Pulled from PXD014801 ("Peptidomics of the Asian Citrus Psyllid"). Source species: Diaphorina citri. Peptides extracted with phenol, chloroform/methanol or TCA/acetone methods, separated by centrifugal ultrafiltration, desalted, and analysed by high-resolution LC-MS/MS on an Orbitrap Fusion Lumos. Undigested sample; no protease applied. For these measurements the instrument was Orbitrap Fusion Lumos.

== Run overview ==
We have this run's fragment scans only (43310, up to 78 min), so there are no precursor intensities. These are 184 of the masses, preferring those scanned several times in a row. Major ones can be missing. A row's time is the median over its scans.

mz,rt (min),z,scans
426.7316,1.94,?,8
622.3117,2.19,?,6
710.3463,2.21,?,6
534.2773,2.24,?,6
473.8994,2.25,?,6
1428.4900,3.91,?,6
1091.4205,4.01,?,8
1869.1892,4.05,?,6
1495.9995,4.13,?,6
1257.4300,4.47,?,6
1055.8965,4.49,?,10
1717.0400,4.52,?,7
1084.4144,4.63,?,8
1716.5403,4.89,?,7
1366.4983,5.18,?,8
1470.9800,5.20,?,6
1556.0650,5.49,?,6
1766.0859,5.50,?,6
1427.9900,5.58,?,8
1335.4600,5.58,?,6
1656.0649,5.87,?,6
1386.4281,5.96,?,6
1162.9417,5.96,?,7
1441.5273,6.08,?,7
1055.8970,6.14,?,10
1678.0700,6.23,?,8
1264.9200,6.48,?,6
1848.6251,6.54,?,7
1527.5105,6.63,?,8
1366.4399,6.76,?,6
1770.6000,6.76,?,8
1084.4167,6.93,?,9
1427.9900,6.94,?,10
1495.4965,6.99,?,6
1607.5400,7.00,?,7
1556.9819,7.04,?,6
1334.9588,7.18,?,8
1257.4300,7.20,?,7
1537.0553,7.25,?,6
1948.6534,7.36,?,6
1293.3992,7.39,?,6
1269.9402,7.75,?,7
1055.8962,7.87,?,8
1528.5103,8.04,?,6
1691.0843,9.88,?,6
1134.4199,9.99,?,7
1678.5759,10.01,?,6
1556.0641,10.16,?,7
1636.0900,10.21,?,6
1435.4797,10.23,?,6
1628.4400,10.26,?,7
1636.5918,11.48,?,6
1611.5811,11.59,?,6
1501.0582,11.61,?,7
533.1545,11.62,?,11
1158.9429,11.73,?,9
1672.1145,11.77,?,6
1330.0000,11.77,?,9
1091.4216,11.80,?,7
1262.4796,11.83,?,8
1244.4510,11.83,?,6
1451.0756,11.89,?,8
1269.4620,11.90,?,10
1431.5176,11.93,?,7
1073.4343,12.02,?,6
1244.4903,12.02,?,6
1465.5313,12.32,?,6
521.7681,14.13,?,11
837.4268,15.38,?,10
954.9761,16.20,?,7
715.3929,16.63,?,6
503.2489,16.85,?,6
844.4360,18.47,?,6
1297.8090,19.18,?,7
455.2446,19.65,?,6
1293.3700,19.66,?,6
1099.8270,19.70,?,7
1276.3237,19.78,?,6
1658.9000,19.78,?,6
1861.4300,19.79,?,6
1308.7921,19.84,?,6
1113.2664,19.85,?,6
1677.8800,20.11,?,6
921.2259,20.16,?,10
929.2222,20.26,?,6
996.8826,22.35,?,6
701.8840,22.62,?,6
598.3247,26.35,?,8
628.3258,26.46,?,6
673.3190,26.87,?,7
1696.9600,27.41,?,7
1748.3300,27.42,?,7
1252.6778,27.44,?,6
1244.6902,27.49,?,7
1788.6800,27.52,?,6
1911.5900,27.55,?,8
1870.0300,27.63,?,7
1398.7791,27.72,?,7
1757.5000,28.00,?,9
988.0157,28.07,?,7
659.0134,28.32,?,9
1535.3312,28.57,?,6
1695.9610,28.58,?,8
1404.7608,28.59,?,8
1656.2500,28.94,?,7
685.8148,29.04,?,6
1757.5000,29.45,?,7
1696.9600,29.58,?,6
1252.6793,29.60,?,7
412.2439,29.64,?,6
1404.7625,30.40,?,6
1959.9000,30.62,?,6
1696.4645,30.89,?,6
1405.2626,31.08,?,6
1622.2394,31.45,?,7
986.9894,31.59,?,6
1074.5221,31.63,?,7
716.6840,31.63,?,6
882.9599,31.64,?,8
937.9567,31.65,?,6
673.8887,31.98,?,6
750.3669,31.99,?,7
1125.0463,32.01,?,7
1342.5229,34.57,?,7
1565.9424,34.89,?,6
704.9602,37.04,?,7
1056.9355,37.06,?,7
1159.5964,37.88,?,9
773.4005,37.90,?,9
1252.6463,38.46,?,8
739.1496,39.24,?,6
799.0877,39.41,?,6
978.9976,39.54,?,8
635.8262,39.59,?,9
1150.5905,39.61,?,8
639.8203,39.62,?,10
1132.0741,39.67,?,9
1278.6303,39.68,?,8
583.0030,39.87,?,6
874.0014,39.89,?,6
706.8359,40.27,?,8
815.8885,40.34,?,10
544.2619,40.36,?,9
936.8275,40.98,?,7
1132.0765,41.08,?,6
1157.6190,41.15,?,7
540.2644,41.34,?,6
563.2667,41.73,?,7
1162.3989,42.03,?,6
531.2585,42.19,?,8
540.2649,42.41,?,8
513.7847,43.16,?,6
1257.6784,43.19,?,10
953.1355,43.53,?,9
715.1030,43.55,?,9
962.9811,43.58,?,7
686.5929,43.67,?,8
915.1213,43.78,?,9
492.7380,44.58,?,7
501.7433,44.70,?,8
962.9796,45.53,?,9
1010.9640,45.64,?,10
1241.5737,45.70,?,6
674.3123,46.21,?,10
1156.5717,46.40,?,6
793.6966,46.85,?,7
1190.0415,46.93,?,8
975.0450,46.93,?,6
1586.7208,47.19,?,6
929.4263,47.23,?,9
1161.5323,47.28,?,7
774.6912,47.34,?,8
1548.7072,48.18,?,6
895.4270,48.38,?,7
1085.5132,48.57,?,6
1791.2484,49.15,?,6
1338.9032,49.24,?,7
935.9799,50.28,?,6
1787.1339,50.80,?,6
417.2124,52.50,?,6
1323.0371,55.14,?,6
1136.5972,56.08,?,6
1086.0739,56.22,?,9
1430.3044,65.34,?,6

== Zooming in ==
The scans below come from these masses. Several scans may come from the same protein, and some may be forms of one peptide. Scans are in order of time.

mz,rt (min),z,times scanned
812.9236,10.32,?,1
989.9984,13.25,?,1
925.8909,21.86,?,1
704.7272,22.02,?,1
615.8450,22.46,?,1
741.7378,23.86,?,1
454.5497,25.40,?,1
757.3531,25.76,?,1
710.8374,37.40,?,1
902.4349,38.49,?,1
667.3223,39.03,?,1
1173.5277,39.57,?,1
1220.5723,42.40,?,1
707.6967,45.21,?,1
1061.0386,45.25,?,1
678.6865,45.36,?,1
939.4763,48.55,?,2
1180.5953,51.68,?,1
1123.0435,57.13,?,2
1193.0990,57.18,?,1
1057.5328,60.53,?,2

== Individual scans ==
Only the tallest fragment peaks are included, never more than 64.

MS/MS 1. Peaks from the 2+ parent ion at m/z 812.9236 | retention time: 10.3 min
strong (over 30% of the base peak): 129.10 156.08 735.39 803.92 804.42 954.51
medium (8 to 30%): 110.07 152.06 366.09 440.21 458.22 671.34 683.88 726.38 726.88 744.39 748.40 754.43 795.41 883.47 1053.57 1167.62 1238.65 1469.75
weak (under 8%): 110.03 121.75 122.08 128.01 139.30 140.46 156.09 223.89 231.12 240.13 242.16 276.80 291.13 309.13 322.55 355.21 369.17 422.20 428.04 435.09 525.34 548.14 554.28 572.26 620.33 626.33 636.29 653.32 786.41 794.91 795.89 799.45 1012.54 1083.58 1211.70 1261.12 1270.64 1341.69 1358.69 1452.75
Candidates:
1) EEKANVAEKRDAKH (confidence 99%)
Source protein: Keratin-associated protein 19-2-like isoform X1 (LOC103514844, A0A1S4EIP7) (or a close relative)
Annotation:
mz,ion
156.08,y_1
355.21,y_3
626.33,y_5
754.43,y_6
883.47,y_7
954.51,y_8
1053.57,y_9
1167.62,y_10
1238.65,y_11
683.88,y_12^2
748.40,y_13^2
458.22,b_4
572.26,b_5
671.34,b_6
1270.64,b_11
1341.69,b_12
1469.75,b_13
735.39,b_13^2
369.17,b_3-18
440.21,b_4-18
653.32,b_6-18
1452.75,b_13-17
726.38,b_13-18^2
726.88,b_13-17^2
803.92,precursor-18^2
804.42,precursor-17^2
110.07,immonium H

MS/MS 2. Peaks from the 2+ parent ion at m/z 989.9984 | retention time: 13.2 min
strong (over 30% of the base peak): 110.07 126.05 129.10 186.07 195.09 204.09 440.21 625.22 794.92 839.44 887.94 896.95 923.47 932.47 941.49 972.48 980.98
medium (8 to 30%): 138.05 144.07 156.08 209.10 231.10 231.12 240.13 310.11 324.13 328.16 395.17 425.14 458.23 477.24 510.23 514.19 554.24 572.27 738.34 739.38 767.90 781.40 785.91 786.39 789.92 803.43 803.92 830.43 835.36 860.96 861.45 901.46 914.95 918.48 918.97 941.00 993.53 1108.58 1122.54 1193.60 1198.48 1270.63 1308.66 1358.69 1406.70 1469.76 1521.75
Relative to scan 1, the neutral mass is about 354.15 Da heavier. Shared peaks include that scan's b_4, b_5, b_11 and b_13. Moved by the same mass, divided by the ion's charge: that scan's y_1 to 510.23 (y_5 here), y_6 to 1108.58 (y_10 here), y_8 to 1308.66 (y_12 here), y_10 to 1521.75 (y_14 here), y_12^2 to 860.96 (y_16^2 here).
Candidates:
1) EEKANVAEKRDAKHADAP (confidence 99%)
Source protein: Keratin-associated protein 19-2-like isoform X1 (LOC103514844, A0A1S4EIP7) (or a close relative)
Annotation:
mz,ion
510.23,y_5
1108.58,y_10
1308.66,y_12
1521.75,y_14
860.96,y_16^2
458.23,b_4
572.27,b_5
1270.63,b_11
1469.76,b_13
803.92,b_14^2
839.44,b_15^2
896.95,b_16^2
932.47,b_17^2
440.21,b_4-18
794.92,b_14-18^2
830.43,b_15-18^2
887.94,b_16-18^2
923.47,b_17-18^2
231.10,a_2
980.98,precursor-18^2
209.10,int HA
324.13,int HAD
395.17,int HADA
110.07,immonium H

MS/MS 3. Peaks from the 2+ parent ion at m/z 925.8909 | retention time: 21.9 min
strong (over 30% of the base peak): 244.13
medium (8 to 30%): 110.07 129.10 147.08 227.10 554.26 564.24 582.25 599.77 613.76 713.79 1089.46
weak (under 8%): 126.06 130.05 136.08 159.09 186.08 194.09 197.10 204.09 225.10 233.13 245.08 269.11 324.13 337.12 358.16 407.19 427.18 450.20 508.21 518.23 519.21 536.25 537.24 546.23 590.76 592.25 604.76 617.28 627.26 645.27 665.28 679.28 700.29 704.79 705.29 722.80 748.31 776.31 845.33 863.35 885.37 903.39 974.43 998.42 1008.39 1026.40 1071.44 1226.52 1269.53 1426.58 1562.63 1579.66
Candidates:
1) EDLSHPSHADHMSYPQ (confidence 99%)
Source protein: AstB (A0A2U9PFQ0)
Annotation:
mz,ion
147.08,y_1
244.13,y_2
407.19,y_3
1269.53,y_11
245.08,b_2
358.16,b_3
582.25,b_5
903.39,b_8
974.43,b_9
1089.46,b_10
1226.52,b_11
613.76,b_11^2
679.28,b_12^2
722.80,b_13^2
130.05,y_1-17
227.10,y_2-17
427.18,b_4-18
564.24,b_5-18
1071.44,b_10-18
604.76,b_11-18^2
1426.58,b_13-18
713.79,b_13-18^2
554.26,a_5
197.10,int SH-28
225.10,int SH
269.11,int HM
324.13,int HAD
508.21,int PSHAD
645.27,int PSHADH
110.07,immonium H
136.08,immonium Y

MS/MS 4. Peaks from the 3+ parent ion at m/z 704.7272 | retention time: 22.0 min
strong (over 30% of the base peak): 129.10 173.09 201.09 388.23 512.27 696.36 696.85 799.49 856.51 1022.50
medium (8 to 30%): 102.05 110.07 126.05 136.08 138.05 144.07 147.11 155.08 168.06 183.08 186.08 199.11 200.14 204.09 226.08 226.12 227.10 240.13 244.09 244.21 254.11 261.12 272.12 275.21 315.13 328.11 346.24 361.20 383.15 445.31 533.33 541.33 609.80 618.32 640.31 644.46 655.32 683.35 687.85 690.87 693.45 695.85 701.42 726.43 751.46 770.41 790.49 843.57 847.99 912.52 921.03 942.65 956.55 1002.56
Candidates:
1) EAAENPDDVTKVAKAKVAKK (confidence 99%)
Source protein: 60S ribosomal protein L13 (LOC103506989, Q0PXV2)
Annotation:
mz,ion
147.11,y_1
275.21,y_2
346.24,y_3
445.31,y_4
843.57,y_8
942.65,y_9
693.45,y_13^2
799.49,y_15^2
856.51,y_16^2
921.03,y_17^2
956.55,y_18^2
201.09,b_2
272.12,b_3
129.10,y_1-18
790.49,y_15-18^2
847.99,y_16-17^2
912.52,y_17-17^2
183.08,b_2-18
254.11,b_3-18
383.15,b_4-18
102.05,a_1
173.09,a_2
315.13,int AEN
328.11,int PDD

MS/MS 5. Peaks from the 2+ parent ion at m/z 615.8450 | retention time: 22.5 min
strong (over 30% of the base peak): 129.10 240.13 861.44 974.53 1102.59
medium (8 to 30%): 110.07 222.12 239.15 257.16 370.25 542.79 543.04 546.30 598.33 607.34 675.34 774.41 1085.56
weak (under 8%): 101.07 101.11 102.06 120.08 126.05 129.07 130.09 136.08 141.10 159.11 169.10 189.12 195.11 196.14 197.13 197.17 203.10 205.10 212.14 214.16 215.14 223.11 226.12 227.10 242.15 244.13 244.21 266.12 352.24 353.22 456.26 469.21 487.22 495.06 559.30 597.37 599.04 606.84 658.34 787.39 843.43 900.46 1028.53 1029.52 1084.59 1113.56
Candidates:
1) KQISVERSGGGL (confidence 99%)
Source protein: Glycerol-3-phosphate dehydrogenase (LOC103507480, A0A3Q0IP96)
Annotation:
mz,ion
189.12,y_2
546.30,y_6
675.34,y_7
774.41,y_8
861.44,y_9
974.53,y_10
1102.59,y_11
257.16,b_2
370.25,b_3
843.43,y_9-18
1085.56,y_11-17
542.79,y_11-18^2
239.15,b_2-18
240.13,b_2-17
352.24,b_3-18
353.22,b_3-17
101.11,a_1
606.84,precursor-18^2
607.34,precursor-17^2
214.16,int QI-28
242.15,int QI
101.07,immonium Q
102.06,immonium E

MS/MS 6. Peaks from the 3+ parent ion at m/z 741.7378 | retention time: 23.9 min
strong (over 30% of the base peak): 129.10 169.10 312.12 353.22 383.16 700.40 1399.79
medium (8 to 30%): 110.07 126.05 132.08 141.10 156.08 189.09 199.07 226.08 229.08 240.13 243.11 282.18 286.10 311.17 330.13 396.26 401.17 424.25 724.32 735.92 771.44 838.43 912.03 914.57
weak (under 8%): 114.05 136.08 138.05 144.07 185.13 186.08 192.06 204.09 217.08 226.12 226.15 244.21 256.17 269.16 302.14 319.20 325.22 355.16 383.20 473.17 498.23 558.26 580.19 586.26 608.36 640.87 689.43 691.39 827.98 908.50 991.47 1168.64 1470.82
Candidates:
1) [Acetyl]-ADTAPAIAAPSAETPKGKGKKAT (confidence 99%)
Source protein: Histone H1E-like (LOC103519434, A0A1S3DIN6)
Annotation:
mz,ion
319.20,y_3
689.43,y_7
914.57,y_9
608.36,y_12^2
1399.79,y_14
700.40,y_14^2
1470.82,y_15
735.92,y_15^2
771.44,y_16^2
827.98,y_17^2
912.03,y_19^2
114.05,b_1
229.08,b_2
330.13,b_3
401.17,b_4
498.23,b_5
691.39,y_14-18^2
312.12,b_3-18
383.16,b_4-18
302.14,a_3
141.10,int AP-28
169.10,int AP
185.13,int AI
189.09,int DT-28
199.07,int DT-18
217.08,int DT
226.15,int PK
240.13,int APA
256.17,int AIA
282.18,int PAI
353.22,int APAI
424.25,int PAIAA

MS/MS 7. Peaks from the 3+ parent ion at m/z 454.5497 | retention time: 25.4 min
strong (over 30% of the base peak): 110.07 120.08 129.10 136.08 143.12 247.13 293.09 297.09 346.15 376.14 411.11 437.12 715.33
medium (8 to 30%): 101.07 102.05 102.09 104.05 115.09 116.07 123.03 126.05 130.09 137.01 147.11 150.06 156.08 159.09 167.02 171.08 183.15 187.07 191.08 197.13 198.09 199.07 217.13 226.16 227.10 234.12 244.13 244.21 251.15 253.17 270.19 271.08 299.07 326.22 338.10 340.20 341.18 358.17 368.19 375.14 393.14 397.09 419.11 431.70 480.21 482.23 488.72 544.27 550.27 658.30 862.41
Candidates:
1) QSGINFGNTRHM (confidence 99%)
Source protein: Transgelin (LOC103505812, A0A3Q0IKN8)
Annotation:
mz,ion
150.06,y_1
544.27,y_4
658.30,y_5
715.33,y_6
358.17,y_6^2
862.41,y_7
431.70,y_7^2
488.72,y_8^2
480.21,y_8-17^2
198.09,b_2-18
199.07,b_2-17
368.19,b_4-18
482.23,b_5-18
101.07,a_1
104.05,immonium M
110.07,immonium H
120.08,immonium F

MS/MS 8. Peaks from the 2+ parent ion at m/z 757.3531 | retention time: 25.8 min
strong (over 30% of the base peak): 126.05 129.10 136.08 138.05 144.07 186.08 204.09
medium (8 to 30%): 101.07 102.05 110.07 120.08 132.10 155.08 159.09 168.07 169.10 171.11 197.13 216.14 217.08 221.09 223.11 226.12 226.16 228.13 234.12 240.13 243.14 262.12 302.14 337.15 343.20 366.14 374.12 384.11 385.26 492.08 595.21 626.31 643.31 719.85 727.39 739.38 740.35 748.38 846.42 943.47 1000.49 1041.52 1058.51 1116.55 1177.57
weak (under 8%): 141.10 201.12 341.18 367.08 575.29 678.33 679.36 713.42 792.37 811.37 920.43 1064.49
Candidates:
1) YGSNKGANQSGINFG (confidence 90%)
Source protein: Transgelin (LOC103505812, A0A3Q0IKN8)
Annotation:
mz,ion
223.11,y_2
337.15,y_3
221.09,b_2
678.33,b_7
792.37,b_8
920.43,b_9
1064.49,b_11
1177.57,b_12
719.85,b_14^2
101.07,immonium Q
120.08,immonium F
136.08,immonium Y

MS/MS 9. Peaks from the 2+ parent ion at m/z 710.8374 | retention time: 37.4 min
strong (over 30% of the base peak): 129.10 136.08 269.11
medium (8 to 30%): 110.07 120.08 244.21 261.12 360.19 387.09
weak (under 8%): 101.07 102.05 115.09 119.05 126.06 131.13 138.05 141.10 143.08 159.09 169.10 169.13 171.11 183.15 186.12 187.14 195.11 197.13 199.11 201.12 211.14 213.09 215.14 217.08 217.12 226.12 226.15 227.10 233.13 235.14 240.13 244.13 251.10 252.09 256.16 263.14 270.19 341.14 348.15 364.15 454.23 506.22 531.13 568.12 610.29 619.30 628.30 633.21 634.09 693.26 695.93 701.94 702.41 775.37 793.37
Candidates:
1) AAISEFSSPYVYS (confidence 90%)
Source protein: AstB (A0A2U9PFQ0)
Annotation:
mz,ion
269.11,y_2
628.30,y_5
143.08,b_2
256.16,b_3
619.30,b_6
793.37,b_8
251.10,y_2-18
610.29,y_5-18
454.23,b_5-18
775.37,b_8-18
115.09,a_2
201.12,int IS
217.08,int SE
233.13,int PY-28
235.14,int YV-28
261.12,int PY
263.14,int YV
348.15,int SPY
360.19,int PYV
364.15,int SEF
102.05,immonium E
120.08,immonium F
136.08,immonium Y

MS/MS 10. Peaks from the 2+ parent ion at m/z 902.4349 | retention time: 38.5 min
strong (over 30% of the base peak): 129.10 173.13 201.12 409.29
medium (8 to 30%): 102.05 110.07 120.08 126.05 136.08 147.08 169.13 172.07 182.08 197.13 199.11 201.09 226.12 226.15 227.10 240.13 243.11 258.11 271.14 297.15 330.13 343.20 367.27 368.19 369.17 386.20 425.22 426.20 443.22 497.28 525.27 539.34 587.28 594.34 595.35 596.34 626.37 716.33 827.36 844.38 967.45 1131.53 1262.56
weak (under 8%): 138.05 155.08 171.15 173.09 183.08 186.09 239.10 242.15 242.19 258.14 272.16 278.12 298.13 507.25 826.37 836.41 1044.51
Candidates:
1) SLANGVMSSIQEKYGGY (confidence 99%)
Source protein: ADP-ribosylation factor GTPase-activating protein 3-like (LOC113472776, A0A3Q0JJ16)
Annotation:
mz,ion
182.08,y_1
239.10,y_2
587.28,y_5
716.33,y_6
844.38,y_7
1044.51,y_9
1131.53,y_10
1262.56,y_11
201.12,b_2
272.16,b_3
386.20,b_4
278.12,y_3-18
826.37,y_7-18
827.36,y_7-17
368.19,b_4-18
369.17,b_4-17
425.22,b_5-18
426.20,b_5-17
525.27,b_6-17
173.13,a_2
243.11,int ANG
271.14,int NGV
102.05,immonium E
136.08,immonium Y

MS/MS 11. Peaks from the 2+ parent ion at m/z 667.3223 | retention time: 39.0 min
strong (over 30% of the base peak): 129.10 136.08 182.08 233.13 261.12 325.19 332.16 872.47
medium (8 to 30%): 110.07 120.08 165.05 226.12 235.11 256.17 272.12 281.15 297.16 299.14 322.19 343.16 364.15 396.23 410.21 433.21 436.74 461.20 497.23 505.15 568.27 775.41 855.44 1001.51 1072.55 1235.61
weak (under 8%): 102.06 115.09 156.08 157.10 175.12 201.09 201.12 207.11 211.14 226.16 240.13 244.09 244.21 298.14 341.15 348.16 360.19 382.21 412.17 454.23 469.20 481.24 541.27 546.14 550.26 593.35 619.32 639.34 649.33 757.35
Against scan 9, this peptide measures about 87.03 Da lighter. Recurring here: scan 9's b_3 and b_6. Moved by the same mass: scan 9's y_2 to 182.08 (y_1 here), y_5 to 541.27 (y_4 here).
Candidates:
1) AAISEFSSPYVY (confidence 90%)
Source protein: AstB (A0A2U9PFQ0)
Annotation:
mz,ion
182.08,y_1
281.15,y_2
541.27,y_4
256.17,b_3
619.32,b_6
325.19,b_4-18
454.23,b_5-18
115.09,a_2
102.06,immonium E
120.08,immonium F
136.08,immonium Y

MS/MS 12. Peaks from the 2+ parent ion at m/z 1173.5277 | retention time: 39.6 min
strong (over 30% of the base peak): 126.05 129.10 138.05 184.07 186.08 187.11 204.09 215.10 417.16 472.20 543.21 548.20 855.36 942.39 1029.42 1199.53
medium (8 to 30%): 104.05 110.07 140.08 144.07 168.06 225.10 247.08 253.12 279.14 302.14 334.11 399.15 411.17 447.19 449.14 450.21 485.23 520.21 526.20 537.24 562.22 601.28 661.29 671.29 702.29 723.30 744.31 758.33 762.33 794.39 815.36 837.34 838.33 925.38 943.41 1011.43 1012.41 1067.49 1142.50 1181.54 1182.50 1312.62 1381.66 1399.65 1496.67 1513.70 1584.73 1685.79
Candidates:
1) DVSDMLTANSLGLSSPSQHSADN (confidence 99%)
Source protein: LOW QUALITY PROTEIN: tachykinins (LOC113472958, A0A3Q0JJI7)
Annotation:
mz,ion
543.21,y_5
671.29,y_6
855.36,y_8
942.39,y_9
1029.42,y_10
1142.50,y_11
1199.53,y_12
1312.62,y_13
1399.65,y_14
1513.70,y_15
1584.73,y_16
1685.79,y_17
215.10,b_2
302.14,b_3
417.16,b_4
548.20,b_5
661.29,b_6
762.33,b_7
526.20,y_5-17
837.34,y_8-18
838.33,y_8-17
925.38,y_9-17
1011.43,y_10-18
1012.41,y_10-17
1182.50,y_12-17
1381.66,y_14-18
1496.67,y_15-17
399.15,b_4-18
744.31,b_7-18
815.36,b_8-18
187.11,a_2
520.21,a_5
225.10,int HS
334.11,int SDM
447.19,int SDML
450.21,int PSQH
537.24,int PSQHS
104.05,immonium M
110.07,immonium H

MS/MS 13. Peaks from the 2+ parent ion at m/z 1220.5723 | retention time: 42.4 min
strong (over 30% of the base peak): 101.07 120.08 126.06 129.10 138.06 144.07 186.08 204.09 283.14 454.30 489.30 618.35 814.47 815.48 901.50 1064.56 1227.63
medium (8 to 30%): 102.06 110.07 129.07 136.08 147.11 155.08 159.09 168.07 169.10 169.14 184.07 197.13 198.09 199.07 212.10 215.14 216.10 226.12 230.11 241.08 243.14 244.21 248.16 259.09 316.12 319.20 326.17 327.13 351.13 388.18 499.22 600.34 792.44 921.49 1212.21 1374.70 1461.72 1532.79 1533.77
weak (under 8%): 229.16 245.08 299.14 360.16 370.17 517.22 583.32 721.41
Candidates:
1) ATQSEFDEASFYYSPVEGLATK (confidence 99%)
Source protein: Embryonic polarity protein dorsal-like isoform X1 (LOC103524782, A0A1S4ESS1)
Annotation:
mz,ion
147.11,y_1
248.16,y_2
319.20,y_3
489.30,y_5
618.35,y_6
814.47,y_8
901.50,y_9
1064.56,y_10
1227.63,y_11
1374.70,y_12
1461.72,y_13
1532.79,y_14
388.18,b_4
517.22,b_5
129.10,y_1-18
600.34,y_6-18
155.08,b_2-18
283.14,b_3-18
370.17,b_4-18
499.22,b_5-18
316.12,int DEA
326.17,int PVE
101.07,immonium Q
102.06,immonium E
120.08,immonium F
136.08,immonium Y

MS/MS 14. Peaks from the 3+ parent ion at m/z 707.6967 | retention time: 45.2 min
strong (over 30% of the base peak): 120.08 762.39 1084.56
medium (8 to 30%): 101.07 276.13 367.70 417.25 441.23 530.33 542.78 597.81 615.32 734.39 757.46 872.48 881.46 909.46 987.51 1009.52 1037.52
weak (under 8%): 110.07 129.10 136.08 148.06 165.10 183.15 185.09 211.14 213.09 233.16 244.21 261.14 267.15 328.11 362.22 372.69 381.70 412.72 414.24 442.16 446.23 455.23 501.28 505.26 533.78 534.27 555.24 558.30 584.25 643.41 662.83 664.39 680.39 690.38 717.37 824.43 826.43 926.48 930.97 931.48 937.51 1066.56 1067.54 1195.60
Candidates:
1) SRGLSGGFFQPDDNLLRLE (confidence 99%)
Source protein: AstB (A0A2U9PFQ0)
Annotation:
mz,ion
148.06,y_1
261.14,y_2
417.25,y_3
530.33,y_4
643.41,y_5
757.46,y_6
872.48,y_7
987.51,y_8
1084.56,y_9
542.78,y_9^2
414.24,b_4
501.28,b_5
558.30,b_6
615.32,b_7
762.39,b_8
381.70,b_8^2
909.46,b_9
455.23,b_9^2
1037.52,b_10
930.97,b_17^2
1066.56,y_9-18
1067.54,y_9-17
533.78,y_9-18^2
534.27,y_9-17^2
1195.60,y_10-17
597.81,y_10-18^2
372.69,b_8-18^2
446.23,b_9-18^2
734.39,a_8
881.46,a_9
1009.52,a_10
185.09,int PD-28
213.09,int PD
276.13,int FQ
328.11,int PDD
442.16,int PDDN
555.24,int PDDNL
101.07,immonium Q
120.08,immonium F
931.48,b_17^2 isotope

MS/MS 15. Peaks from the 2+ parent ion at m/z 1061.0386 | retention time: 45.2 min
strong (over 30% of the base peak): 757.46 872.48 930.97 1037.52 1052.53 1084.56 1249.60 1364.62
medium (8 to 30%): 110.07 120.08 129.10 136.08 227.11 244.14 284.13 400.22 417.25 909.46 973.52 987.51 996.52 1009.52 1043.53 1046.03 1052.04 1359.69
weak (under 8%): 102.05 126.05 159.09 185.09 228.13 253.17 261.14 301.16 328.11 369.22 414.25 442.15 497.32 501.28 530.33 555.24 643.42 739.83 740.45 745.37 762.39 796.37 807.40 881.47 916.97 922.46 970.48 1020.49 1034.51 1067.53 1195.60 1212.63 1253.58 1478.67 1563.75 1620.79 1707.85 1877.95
Same neutral mass as scan 14, in a different charge state and at about the same time. Recurring here: scan 14's y_2, y_3, y_4, y_5, y_6, y_7, y_8 and y_9.
Candidates:
1) SRGLSGGFFQPDDNLLRLE (confidence 99%)
Source protein: AstB (A0A2U9PFQ0)
Annotation:
mz,ion
261.14,y_2
417.25,y_3
530.33,y_4
643.42,y_5
757.46,y_6
872.48,y_7
987.51,y_8
1084.56,y_9
1212.63,y_10
1359.69,y_11
1620.79,y_14
1707.85,y_15
1877.95,y_17
244.14,b_2
301.16,b_3
414.25,b_4
501.28,b_5
762.39,b_8
909.46,b_9
1037.52,b_10
1249.60,b_12
1364.62,b_13
1478.67,b_14
739.83,b_14^2
796.37,b_15^2
930.97,b_17^2
400.22,y_3-17
970.48,y_8-17
1067.53,y_9-17
1195.60,y_10-17
227.11,b_2-17
284.13,b_3-17
745.37,b_8-17
1020.49,b_10-17
922.46,b_17-17^2
881.47,a_9
1009.52,a_10
1052.04,precursor-18^2
1052.53,precursor-17^2
228.13,int NL
328.11,int PDD
442.15,int PDDN
497.32,int NLLR
555.24,int PDDNL
102.05,immonium E
120.08,immonium F

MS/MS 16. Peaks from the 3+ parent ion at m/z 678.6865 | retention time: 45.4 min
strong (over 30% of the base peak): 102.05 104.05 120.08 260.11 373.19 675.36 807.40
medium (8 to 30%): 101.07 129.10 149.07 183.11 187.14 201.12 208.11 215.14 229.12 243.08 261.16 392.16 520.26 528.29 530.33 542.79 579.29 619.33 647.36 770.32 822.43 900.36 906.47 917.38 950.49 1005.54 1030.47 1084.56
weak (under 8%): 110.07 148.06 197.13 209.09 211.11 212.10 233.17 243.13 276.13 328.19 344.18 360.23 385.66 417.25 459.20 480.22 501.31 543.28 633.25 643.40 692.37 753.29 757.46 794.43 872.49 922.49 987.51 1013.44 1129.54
Relative to scan 15, this peptide measures about 87.02 Da lighter. Recurring here: that scan's y_3, y_4, y_6, y_7, y_8 and y_9. Moved by the same mass: scan 15's b_8 to 675.36 (b_7 here), b_9 to 822.43 (b_8 here), b_10 to 950.49 (b_9 here).
Candidates:
1) RGLSGGFFQPDDNLLRLE (confidence 99%)
Source protein: AstB (A0A2U9PFQ0)
Annotation:
mz,ion
148.06,y_1
417.25,y_3
530.33,y_4
757.46,y_6
872.49,y_7
987.51,y_8
1084.56,y_9
542.79,y_9^2
528.29,b_6
675.36,b_7
822.43,b_8
950.49,b_9
243.13,y_2-18
647.36,a_7
794.43,a_8
922.49,a_9
373.19,int FQP
520.26,int FFQP
101.07,immonium Q
102.05,immonium E
120.08,immonium F

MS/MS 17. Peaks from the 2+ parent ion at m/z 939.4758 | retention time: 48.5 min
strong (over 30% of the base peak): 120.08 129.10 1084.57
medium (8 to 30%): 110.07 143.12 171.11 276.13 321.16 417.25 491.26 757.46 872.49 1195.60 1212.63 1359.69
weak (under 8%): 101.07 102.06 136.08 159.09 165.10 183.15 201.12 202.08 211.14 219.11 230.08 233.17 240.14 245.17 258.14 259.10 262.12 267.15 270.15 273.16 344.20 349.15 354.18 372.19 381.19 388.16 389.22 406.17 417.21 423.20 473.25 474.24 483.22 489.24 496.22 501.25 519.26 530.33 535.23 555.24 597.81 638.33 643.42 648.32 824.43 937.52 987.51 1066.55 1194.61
Compared with scan 16, this peptide measures about 156.10 Da lighter. The peaks in common include that scan's y_3, y_4, y_6, y_7, y_8 and y_9. Shifted by that mass: scan 16's b_6 to 372.19 (b_5 here), b_7 to 519.26 (b_6 here).
Candidates:
1) GLSGGFFQPDDNLLRLE (confidence 99%)
Source protein: AstB (A0A2U9PFQ0)
Annotation:
mz,ion
417.25,y_3
530.33,y_4
643.42,y_5
757.46,y_6
872.49,y_7
987.51,y_8
1084.57,y_9
1212.63,y_10
1359.69,y_11
171.11,b_2
258.14,b_3
372.19,b_5
519.26,b_6
1194.61,y_10-18
1195.60,y_10-17
597.81,y_10-18^2
240.14,b_3-18
354.18,b_5-18
501.25,b_6-18
648.32,b_7-18
143.12,a_2
344.20,a_5
491.26,a_6
201.12,int LS
202.08,int SGG
230.08,int DN
262.12,int GGF
276.13,int FQ
349.15,int SGGF
423.20,int FFQ
555.24,int PDDNL
101.07,immonium Q
102.06,immonium E
120.08,immonium F

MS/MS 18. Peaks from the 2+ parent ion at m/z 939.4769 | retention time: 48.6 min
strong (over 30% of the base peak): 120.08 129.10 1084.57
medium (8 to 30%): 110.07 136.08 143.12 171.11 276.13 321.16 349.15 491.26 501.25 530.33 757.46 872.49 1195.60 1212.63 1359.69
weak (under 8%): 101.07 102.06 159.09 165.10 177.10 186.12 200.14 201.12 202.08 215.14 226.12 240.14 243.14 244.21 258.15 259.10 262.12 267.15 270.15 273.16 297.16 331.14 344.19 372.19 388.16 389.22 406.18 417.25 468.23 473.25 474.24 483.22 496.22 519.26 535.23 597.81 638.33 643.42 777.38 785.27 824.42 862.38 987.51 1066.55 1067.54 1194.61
The same precursor as scan 17 and at about the same time. Shared peaks include that scan's y_4, y_5, y_6, y_7, y_8, y_9, y_10 and y_11.
Candidates:
1) GLSGGFFQPDDNLLRLE (confidence 99%)
Source protein: AstB (A0A2U9PFQ0)
Annotation:
mz,ion
417.25,y_3
530.33,y_4
643.42,y_5
757.46,y_6
872.49,y_7
987.51,y_8
1084.57,y_9
1212.63,y_10
1359.69,y_11
171.11,b_2
258.15,b_3
372.19,b_5
519.26,b_6
243.14,y_2-18
1066.55,y_9-18
1067.54,y_9-17
1194.61,y_10-18
1195.60,y_10-17
597.81,y_10-18^2
240.14,b_3-18
297.16,b_4-18
501.25,b_6-18
143.12,a_2
344.19,a_5
491.26,a_6
201.12,int LS
202.08,int SGG
226.12,int QP
262.12,int GGF
276.13,int FQ
349.15,int SGGF
101.07,immonium Q
102.06,immonium E
120.08,immonium F

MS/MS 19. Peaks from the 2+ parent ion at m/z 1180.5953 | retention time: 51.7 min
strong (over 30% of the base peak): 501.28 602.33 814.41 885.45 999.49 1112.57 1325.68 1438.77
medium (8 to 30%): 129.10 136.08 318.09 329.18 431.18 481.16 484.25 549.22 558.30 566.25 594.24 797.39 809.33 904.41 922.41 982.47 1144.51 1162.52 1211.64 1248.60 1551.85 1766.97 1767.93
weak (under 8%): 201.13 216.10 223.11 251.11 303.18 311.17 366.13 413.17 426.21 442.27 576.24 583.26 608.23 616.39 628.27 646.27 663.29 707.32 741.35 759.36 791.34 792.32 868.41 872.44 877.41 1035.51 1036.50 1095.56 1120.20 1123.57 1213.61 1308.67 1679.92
Candidates:
1) YSDDLSQLLNVLNAPDTPTGRA (confidence 99%)
Source protein: LOW QUALITY PROTEIN: tachykinins (LOC113472958, A0A3Q0JJI7)
Annotation:
mz,ion
303.18,y_3
501.28,y_5
602.33,y_6
814.41,y_8
885.45,y_9
999.49,y_10
1112.57,y_11
1211.64,y_12
1325.68,y_13
1438.77,y_14
1551.85,y_15
1679.92,y_16
251.11,b_2
366.13,b_3
481.16,b_4
594.24,b_5
809.33,b_7
922.41,b_8
1035.51,b_9
1248.60,b_11
484.25,y_5-17
797.39,y_8-17
868.41,y_9-17
982.47,y_10-17
1308.67,y_13-17
576.24,b_5-18
904.41,b_8-18
223.11,a_2
566.25,a_5
201.13,int LS
216.10,int SQ
311.17,int LSQ-18
318.09,int SDD
329.18,int LSQ
431.18,int SDDL
442.27,int LSQL
136.08,immonium Y

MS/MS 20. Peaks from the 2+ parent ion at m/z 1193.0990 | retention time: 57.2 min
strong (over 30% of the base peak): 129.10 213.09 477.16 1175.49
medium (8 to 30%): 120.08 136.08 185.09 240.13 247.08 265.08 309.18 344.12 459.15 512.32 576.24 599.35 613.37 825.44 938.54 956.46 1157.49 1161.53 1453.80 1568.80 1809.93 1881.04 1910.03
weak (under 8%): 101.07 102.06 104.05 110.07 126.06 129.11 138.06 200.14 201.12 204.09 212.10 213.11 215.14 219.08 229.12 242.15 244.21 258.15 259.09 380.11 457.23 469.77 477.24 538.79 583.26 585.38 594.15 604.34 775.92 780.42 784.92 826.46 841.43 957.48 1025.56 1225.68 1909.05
Candidates:
1) RELLTPDLSSLLDDIQVPDMD (confidence 99%)
Source protein: LOW QUALITY PROTEIN: tachykinins (LOC113472958, A0A3Q0JJI7)
Annotation:
mz,ion
265.08,y_2
380.11,y_3
477.16,y_4
576.24,y_5
512.32,b_4
613.37,b_5
825.44,b_7
938.54,b_8
1025.56,b_9
1225.68,b_11
1453.80,b_13
1568.80,b_14
784.92,b_14^2
1809.93,b_16
1909.05,b_17
247.08,y_2-18
459.15,y_4-18
604.34,b_11-18^2
775.92,b_14-18^2
129.11,a_1
585.38,a_5
1881.04,a_17
185.09,int PD-28
201.12,int LS
213.09,int PD
215.14,int LT
229.12,int DL
242.15,int IQ
457.23,int LLDD
101.07,immonium Q
102.06,immonium E
104.05,immonium M

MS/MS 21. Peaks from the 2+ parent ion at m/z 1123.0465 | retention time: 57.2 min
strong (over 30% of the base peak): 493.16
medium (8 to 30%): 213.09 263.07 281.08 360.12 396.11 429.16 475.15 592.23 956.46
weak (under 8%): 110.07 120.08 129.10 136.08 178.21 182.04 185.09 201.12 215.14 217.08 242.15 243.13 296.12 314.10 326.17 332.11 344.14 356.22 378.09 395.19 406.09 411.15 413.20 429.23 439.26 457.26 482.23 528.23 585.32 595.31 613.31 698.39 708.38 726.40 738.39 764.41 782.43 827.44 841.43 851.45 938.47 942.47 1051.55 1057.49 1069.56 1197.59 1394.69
Candidates:
1) ELLTPDLSSLLDDIQVPDM[Oxidation]D (confidence 90%)
Source protein: LOW QUALITY PROTEIN: tachykinins (LOC113472958, A0A3Q0JJI7)
Annotation:
mz,ion
281.08,y_2
396.11,y_3
493.16,y_4
592.23,y_5
243.13,b_2
356.22,b_3
457.26,b_4
782.43,b_7
217.08,y_2-64
263.07,y_2-18
332.11,y_3-64
378.09,y_3-18
429.16,y_4-64
475.15,y_4-18
528.23,y_5-64
439.26,b_4-18
764.41,b_7-18
851.45,b_8-18
1394.69,b_13-18
215.14,a_2
185.09,int PD-28
201.12,int LS
213.09,int PD
242.15,int IQ
326.17,int PDL
344.14,int LDD
360.12,int PDM[Oxidation]
413.20,int PDLS
613.31,int PDLSSL

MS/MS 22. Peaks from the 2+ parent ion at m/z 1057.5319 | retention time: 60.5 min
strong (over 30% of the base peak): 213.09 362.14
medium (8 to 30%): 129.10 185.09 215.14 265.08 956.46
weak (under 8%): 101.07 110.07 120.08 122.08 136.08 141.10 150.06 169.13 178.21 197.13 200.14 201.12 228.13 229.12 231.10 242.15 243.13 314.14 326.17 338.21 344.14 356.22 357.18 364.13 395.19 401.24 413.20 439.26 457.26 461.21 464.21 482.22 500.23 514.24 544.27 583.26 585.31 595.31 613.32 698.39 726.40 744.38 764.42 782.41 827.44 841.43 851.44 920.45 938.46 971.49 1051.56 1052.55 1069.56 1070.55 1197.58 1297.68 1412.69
Against scan 21, this peptide measures about 131.03 Da lighter. Recurring here: scan 21's b_2, b_3 and b_4. Moved by the same mass: scan 21's y_3 to 265.08 (y_2 here), y_4 to 362.14 (y_3 here), y_5 to 461.21 (y_4 here).
Candidates:
1) ELLTPDLSSLLDDIQVPDM (confidence 99%)
Source protein: LOW QUALITY PROTEIN: tachykinins (LOC113472958, A0A3Q0JJI7)
Annotation:
mz,ion
150.06,y_1
265.08,y_2
362.14,y_3
461.21,y_4
243.13,b_2
356.22,b_3
457.26,b_4
1069.56,b_10
1297.68,b_12
338.21,b_3-18
439.26,b_4-18
764.42,b_7-18
851.44,b_8-18
1051.56,b_10-18
215.14,a_2
169.13,int VP-28
185.09,int PD-28
197.13,int VP
200.14,int QV-28
201.12,int LS
213.09,int PD
228.13,int QV
229.12,int DL
242.15,int IQ
314.14,int TPD
326.17,int PDL
401.24,int LSSL
413.20,int PDLS
500.23,int PDLSS
613.32,int PDLSSL
101.07,immonium Q

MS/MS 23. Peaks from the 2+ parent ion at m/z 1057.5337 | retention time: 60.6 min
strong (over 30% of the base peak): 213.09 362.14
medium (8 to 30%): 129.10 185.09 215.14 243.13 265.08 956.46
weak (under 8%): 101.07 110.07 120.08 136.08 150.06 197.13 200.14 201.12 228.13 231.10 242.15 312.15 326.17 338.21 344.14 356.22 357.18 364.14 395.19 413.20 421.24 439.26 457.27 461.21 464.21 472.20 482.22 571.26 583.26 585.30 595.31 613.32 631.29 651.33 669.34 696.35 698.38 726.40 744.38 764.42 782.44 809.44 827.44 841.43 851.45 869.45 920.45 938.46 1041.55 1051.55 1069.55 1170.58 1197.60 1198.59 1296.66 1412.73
The same precursor as scan 22 and at about the same time. Recurring here: scan 22's b_2, b_3, y_1, y_2, y_3 and y_4.
Candidates:
1) ELLTPDLSSLLDDIQVPDM (confidence 99%)
Source protein: LOW QUALITY PROTEIN: tachykinins (LOC113472958, A0A3Q0JJI7)
Annotation:
mz,ion
150.06,y_1
265.08,y_2
362.14,y_3
461.21,y_4
243.13,b_2
356.22,b_3
669.34,b_6
782.44,b_7
869.45,b_8
1412.73,b_13
571.26,y_5-18
338.21,b_3-18
439.26,b_4-18
651.33,b_6-18
764.42,b_7-18
851.45,b_8-18
1051.55,b_10-18
215.14,a_2
185.09,int PD-28
197.13,int VP
200.14,int QV-28
201.12,int LS
213.09,int PD
228.13,int QV
242.15,int IQ
312.15,int VPD
326.17,int PDL
357.18,int DIQ
413.20,int PDLS
472.20,int DDIQ
613.32,int PDLSSL
101.07,immonium Q

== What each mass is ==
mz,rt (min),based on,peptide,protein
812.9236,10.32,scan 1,EEKANVAEKRDAKH,Keratin-associated protein 19-2-like isoform X1 (A0A1S4EIP7) (or a close relative)
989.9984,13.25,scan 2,EEKANVAEKRDAKHADAP,Keratin-associated protein 19-2-like isoform X1 (A0A1S4EIP7) (or a close relative)
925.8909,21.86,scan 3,EDLSHPSHADHMSYPQ,AstB (A0A2U9PFQ0)
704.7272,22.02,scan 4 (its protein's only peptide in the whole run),EAAENPDDVTKVAKAKVAKK,60S ribosomal protein L13 (Q0PXV2) (rests on one peptide)
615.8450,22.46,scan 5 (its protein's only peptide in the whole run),KQISVERSGGGL,Glycerol-3-phosphate dehydrogenase (A0A3Q0IP96) (rests on one peptide)
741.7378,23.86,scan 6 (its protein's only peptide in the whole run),[Acetyl]-ADTAPAIAAPSAETPKGKGKKAT,Histone H1E-like (A0A1S3DIN6) (rests on one peptide)
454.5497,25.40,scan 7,QSGINFGNTRHM,Transgelin (A0A3Q0IKN8)
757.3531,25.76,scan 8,YGSNKGANQSGINFG,Transgelin (A0A3Q0IKN8)
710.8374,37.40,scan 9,AAISEFSSPYVYS,AstB (A0A2U9PFQ0)
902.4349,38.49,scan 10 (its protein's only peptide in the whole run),SLANGVMSSIQEKYGGY,ADP-ribosylation factor GTPase-activating protein 3-like (A0A3Q0JJ16) (rests on one peptide)
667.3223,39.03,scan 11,AAISEFSSPYVY,AstB (A0A2U9PFQ0)
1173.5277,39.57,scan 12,DVSDMLTANSLGLSSPSQHSADN,LOW QUALITY PROTEIN: tachykinins (A0A3Q0JJI7)
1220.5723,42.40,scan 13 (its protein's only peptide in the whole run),ATQSEFDEASFYYSPVEGLATK,Embryonic polarity protein dorsal-like isoform X1 (A0A1S4ESS1) (rests on one peptide)
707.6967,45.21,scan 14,SRGLSGGFFQPDDNLLRLE,AstB (A0A2U9PFQ0)
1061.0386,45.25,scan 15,SRGLSGGFFQPDDNLLRLE,AstB (A0A2U9PFQ0)
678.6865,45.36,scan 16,RGLSGGFFQPDDNLLRLE,AstB (A0A2U9PFQ0)
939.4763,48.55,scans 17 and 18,GLSGGFFQPDDNLLRLE,AstB (A0A2U9PFQ0)
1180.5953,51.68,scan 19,YSDDLSQLLNVLNAPDTPTGRA,LOW QUALITY PROTEIN: tachykinins (A0A3Q0JJI7)
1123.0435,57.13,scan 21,ELLTPDLSSLLDDIQVPDM[Oxidation]D,LOW QUALITY PROTEIN: tachykinins (A0A3Q0JJI7)
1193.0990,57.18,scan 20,RELLTPDLSSLLDDIQVPDMD,LOW QUALITY PROTEIN: tachykinins (A0A3Q0JJI7)
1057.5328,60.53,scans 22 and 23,ELLTPDLSSLLDDIQVPDM,LOW QUALITY PROTEIN: tachykinins (A0A3Q0JJI7)

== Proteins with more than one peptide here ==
- Scans 1 and 2: 2 peptides of Keratin-associated protein 19-2-like isoform X1 (LOC103514844, A0A1S4EIP7). These scans cover residues 21-38 of its 238 residues.
- Scans 3, 9, 11, 14, 15, 16, 17 and 18: 6 peptides of AstB (A0A2U9PFQ0). These scans cover residues 23-38 and 188-218 of its 218 residues.
- Scans 7 and 8: 2 peptides of Transgelin (LOC103505812, A0A3Q0IKN8). These scans cover residues 292-311 of its 311 residues.
- Scans 12, 19, 20, 21, 22 and 23: 5 peptides of LOW QUALITY PROTEIN: tachykinins (LOC113472958, A0A3Q0JJI7). These scans cover residues 91-111, 153-174 and 177-199 of its 199 residues.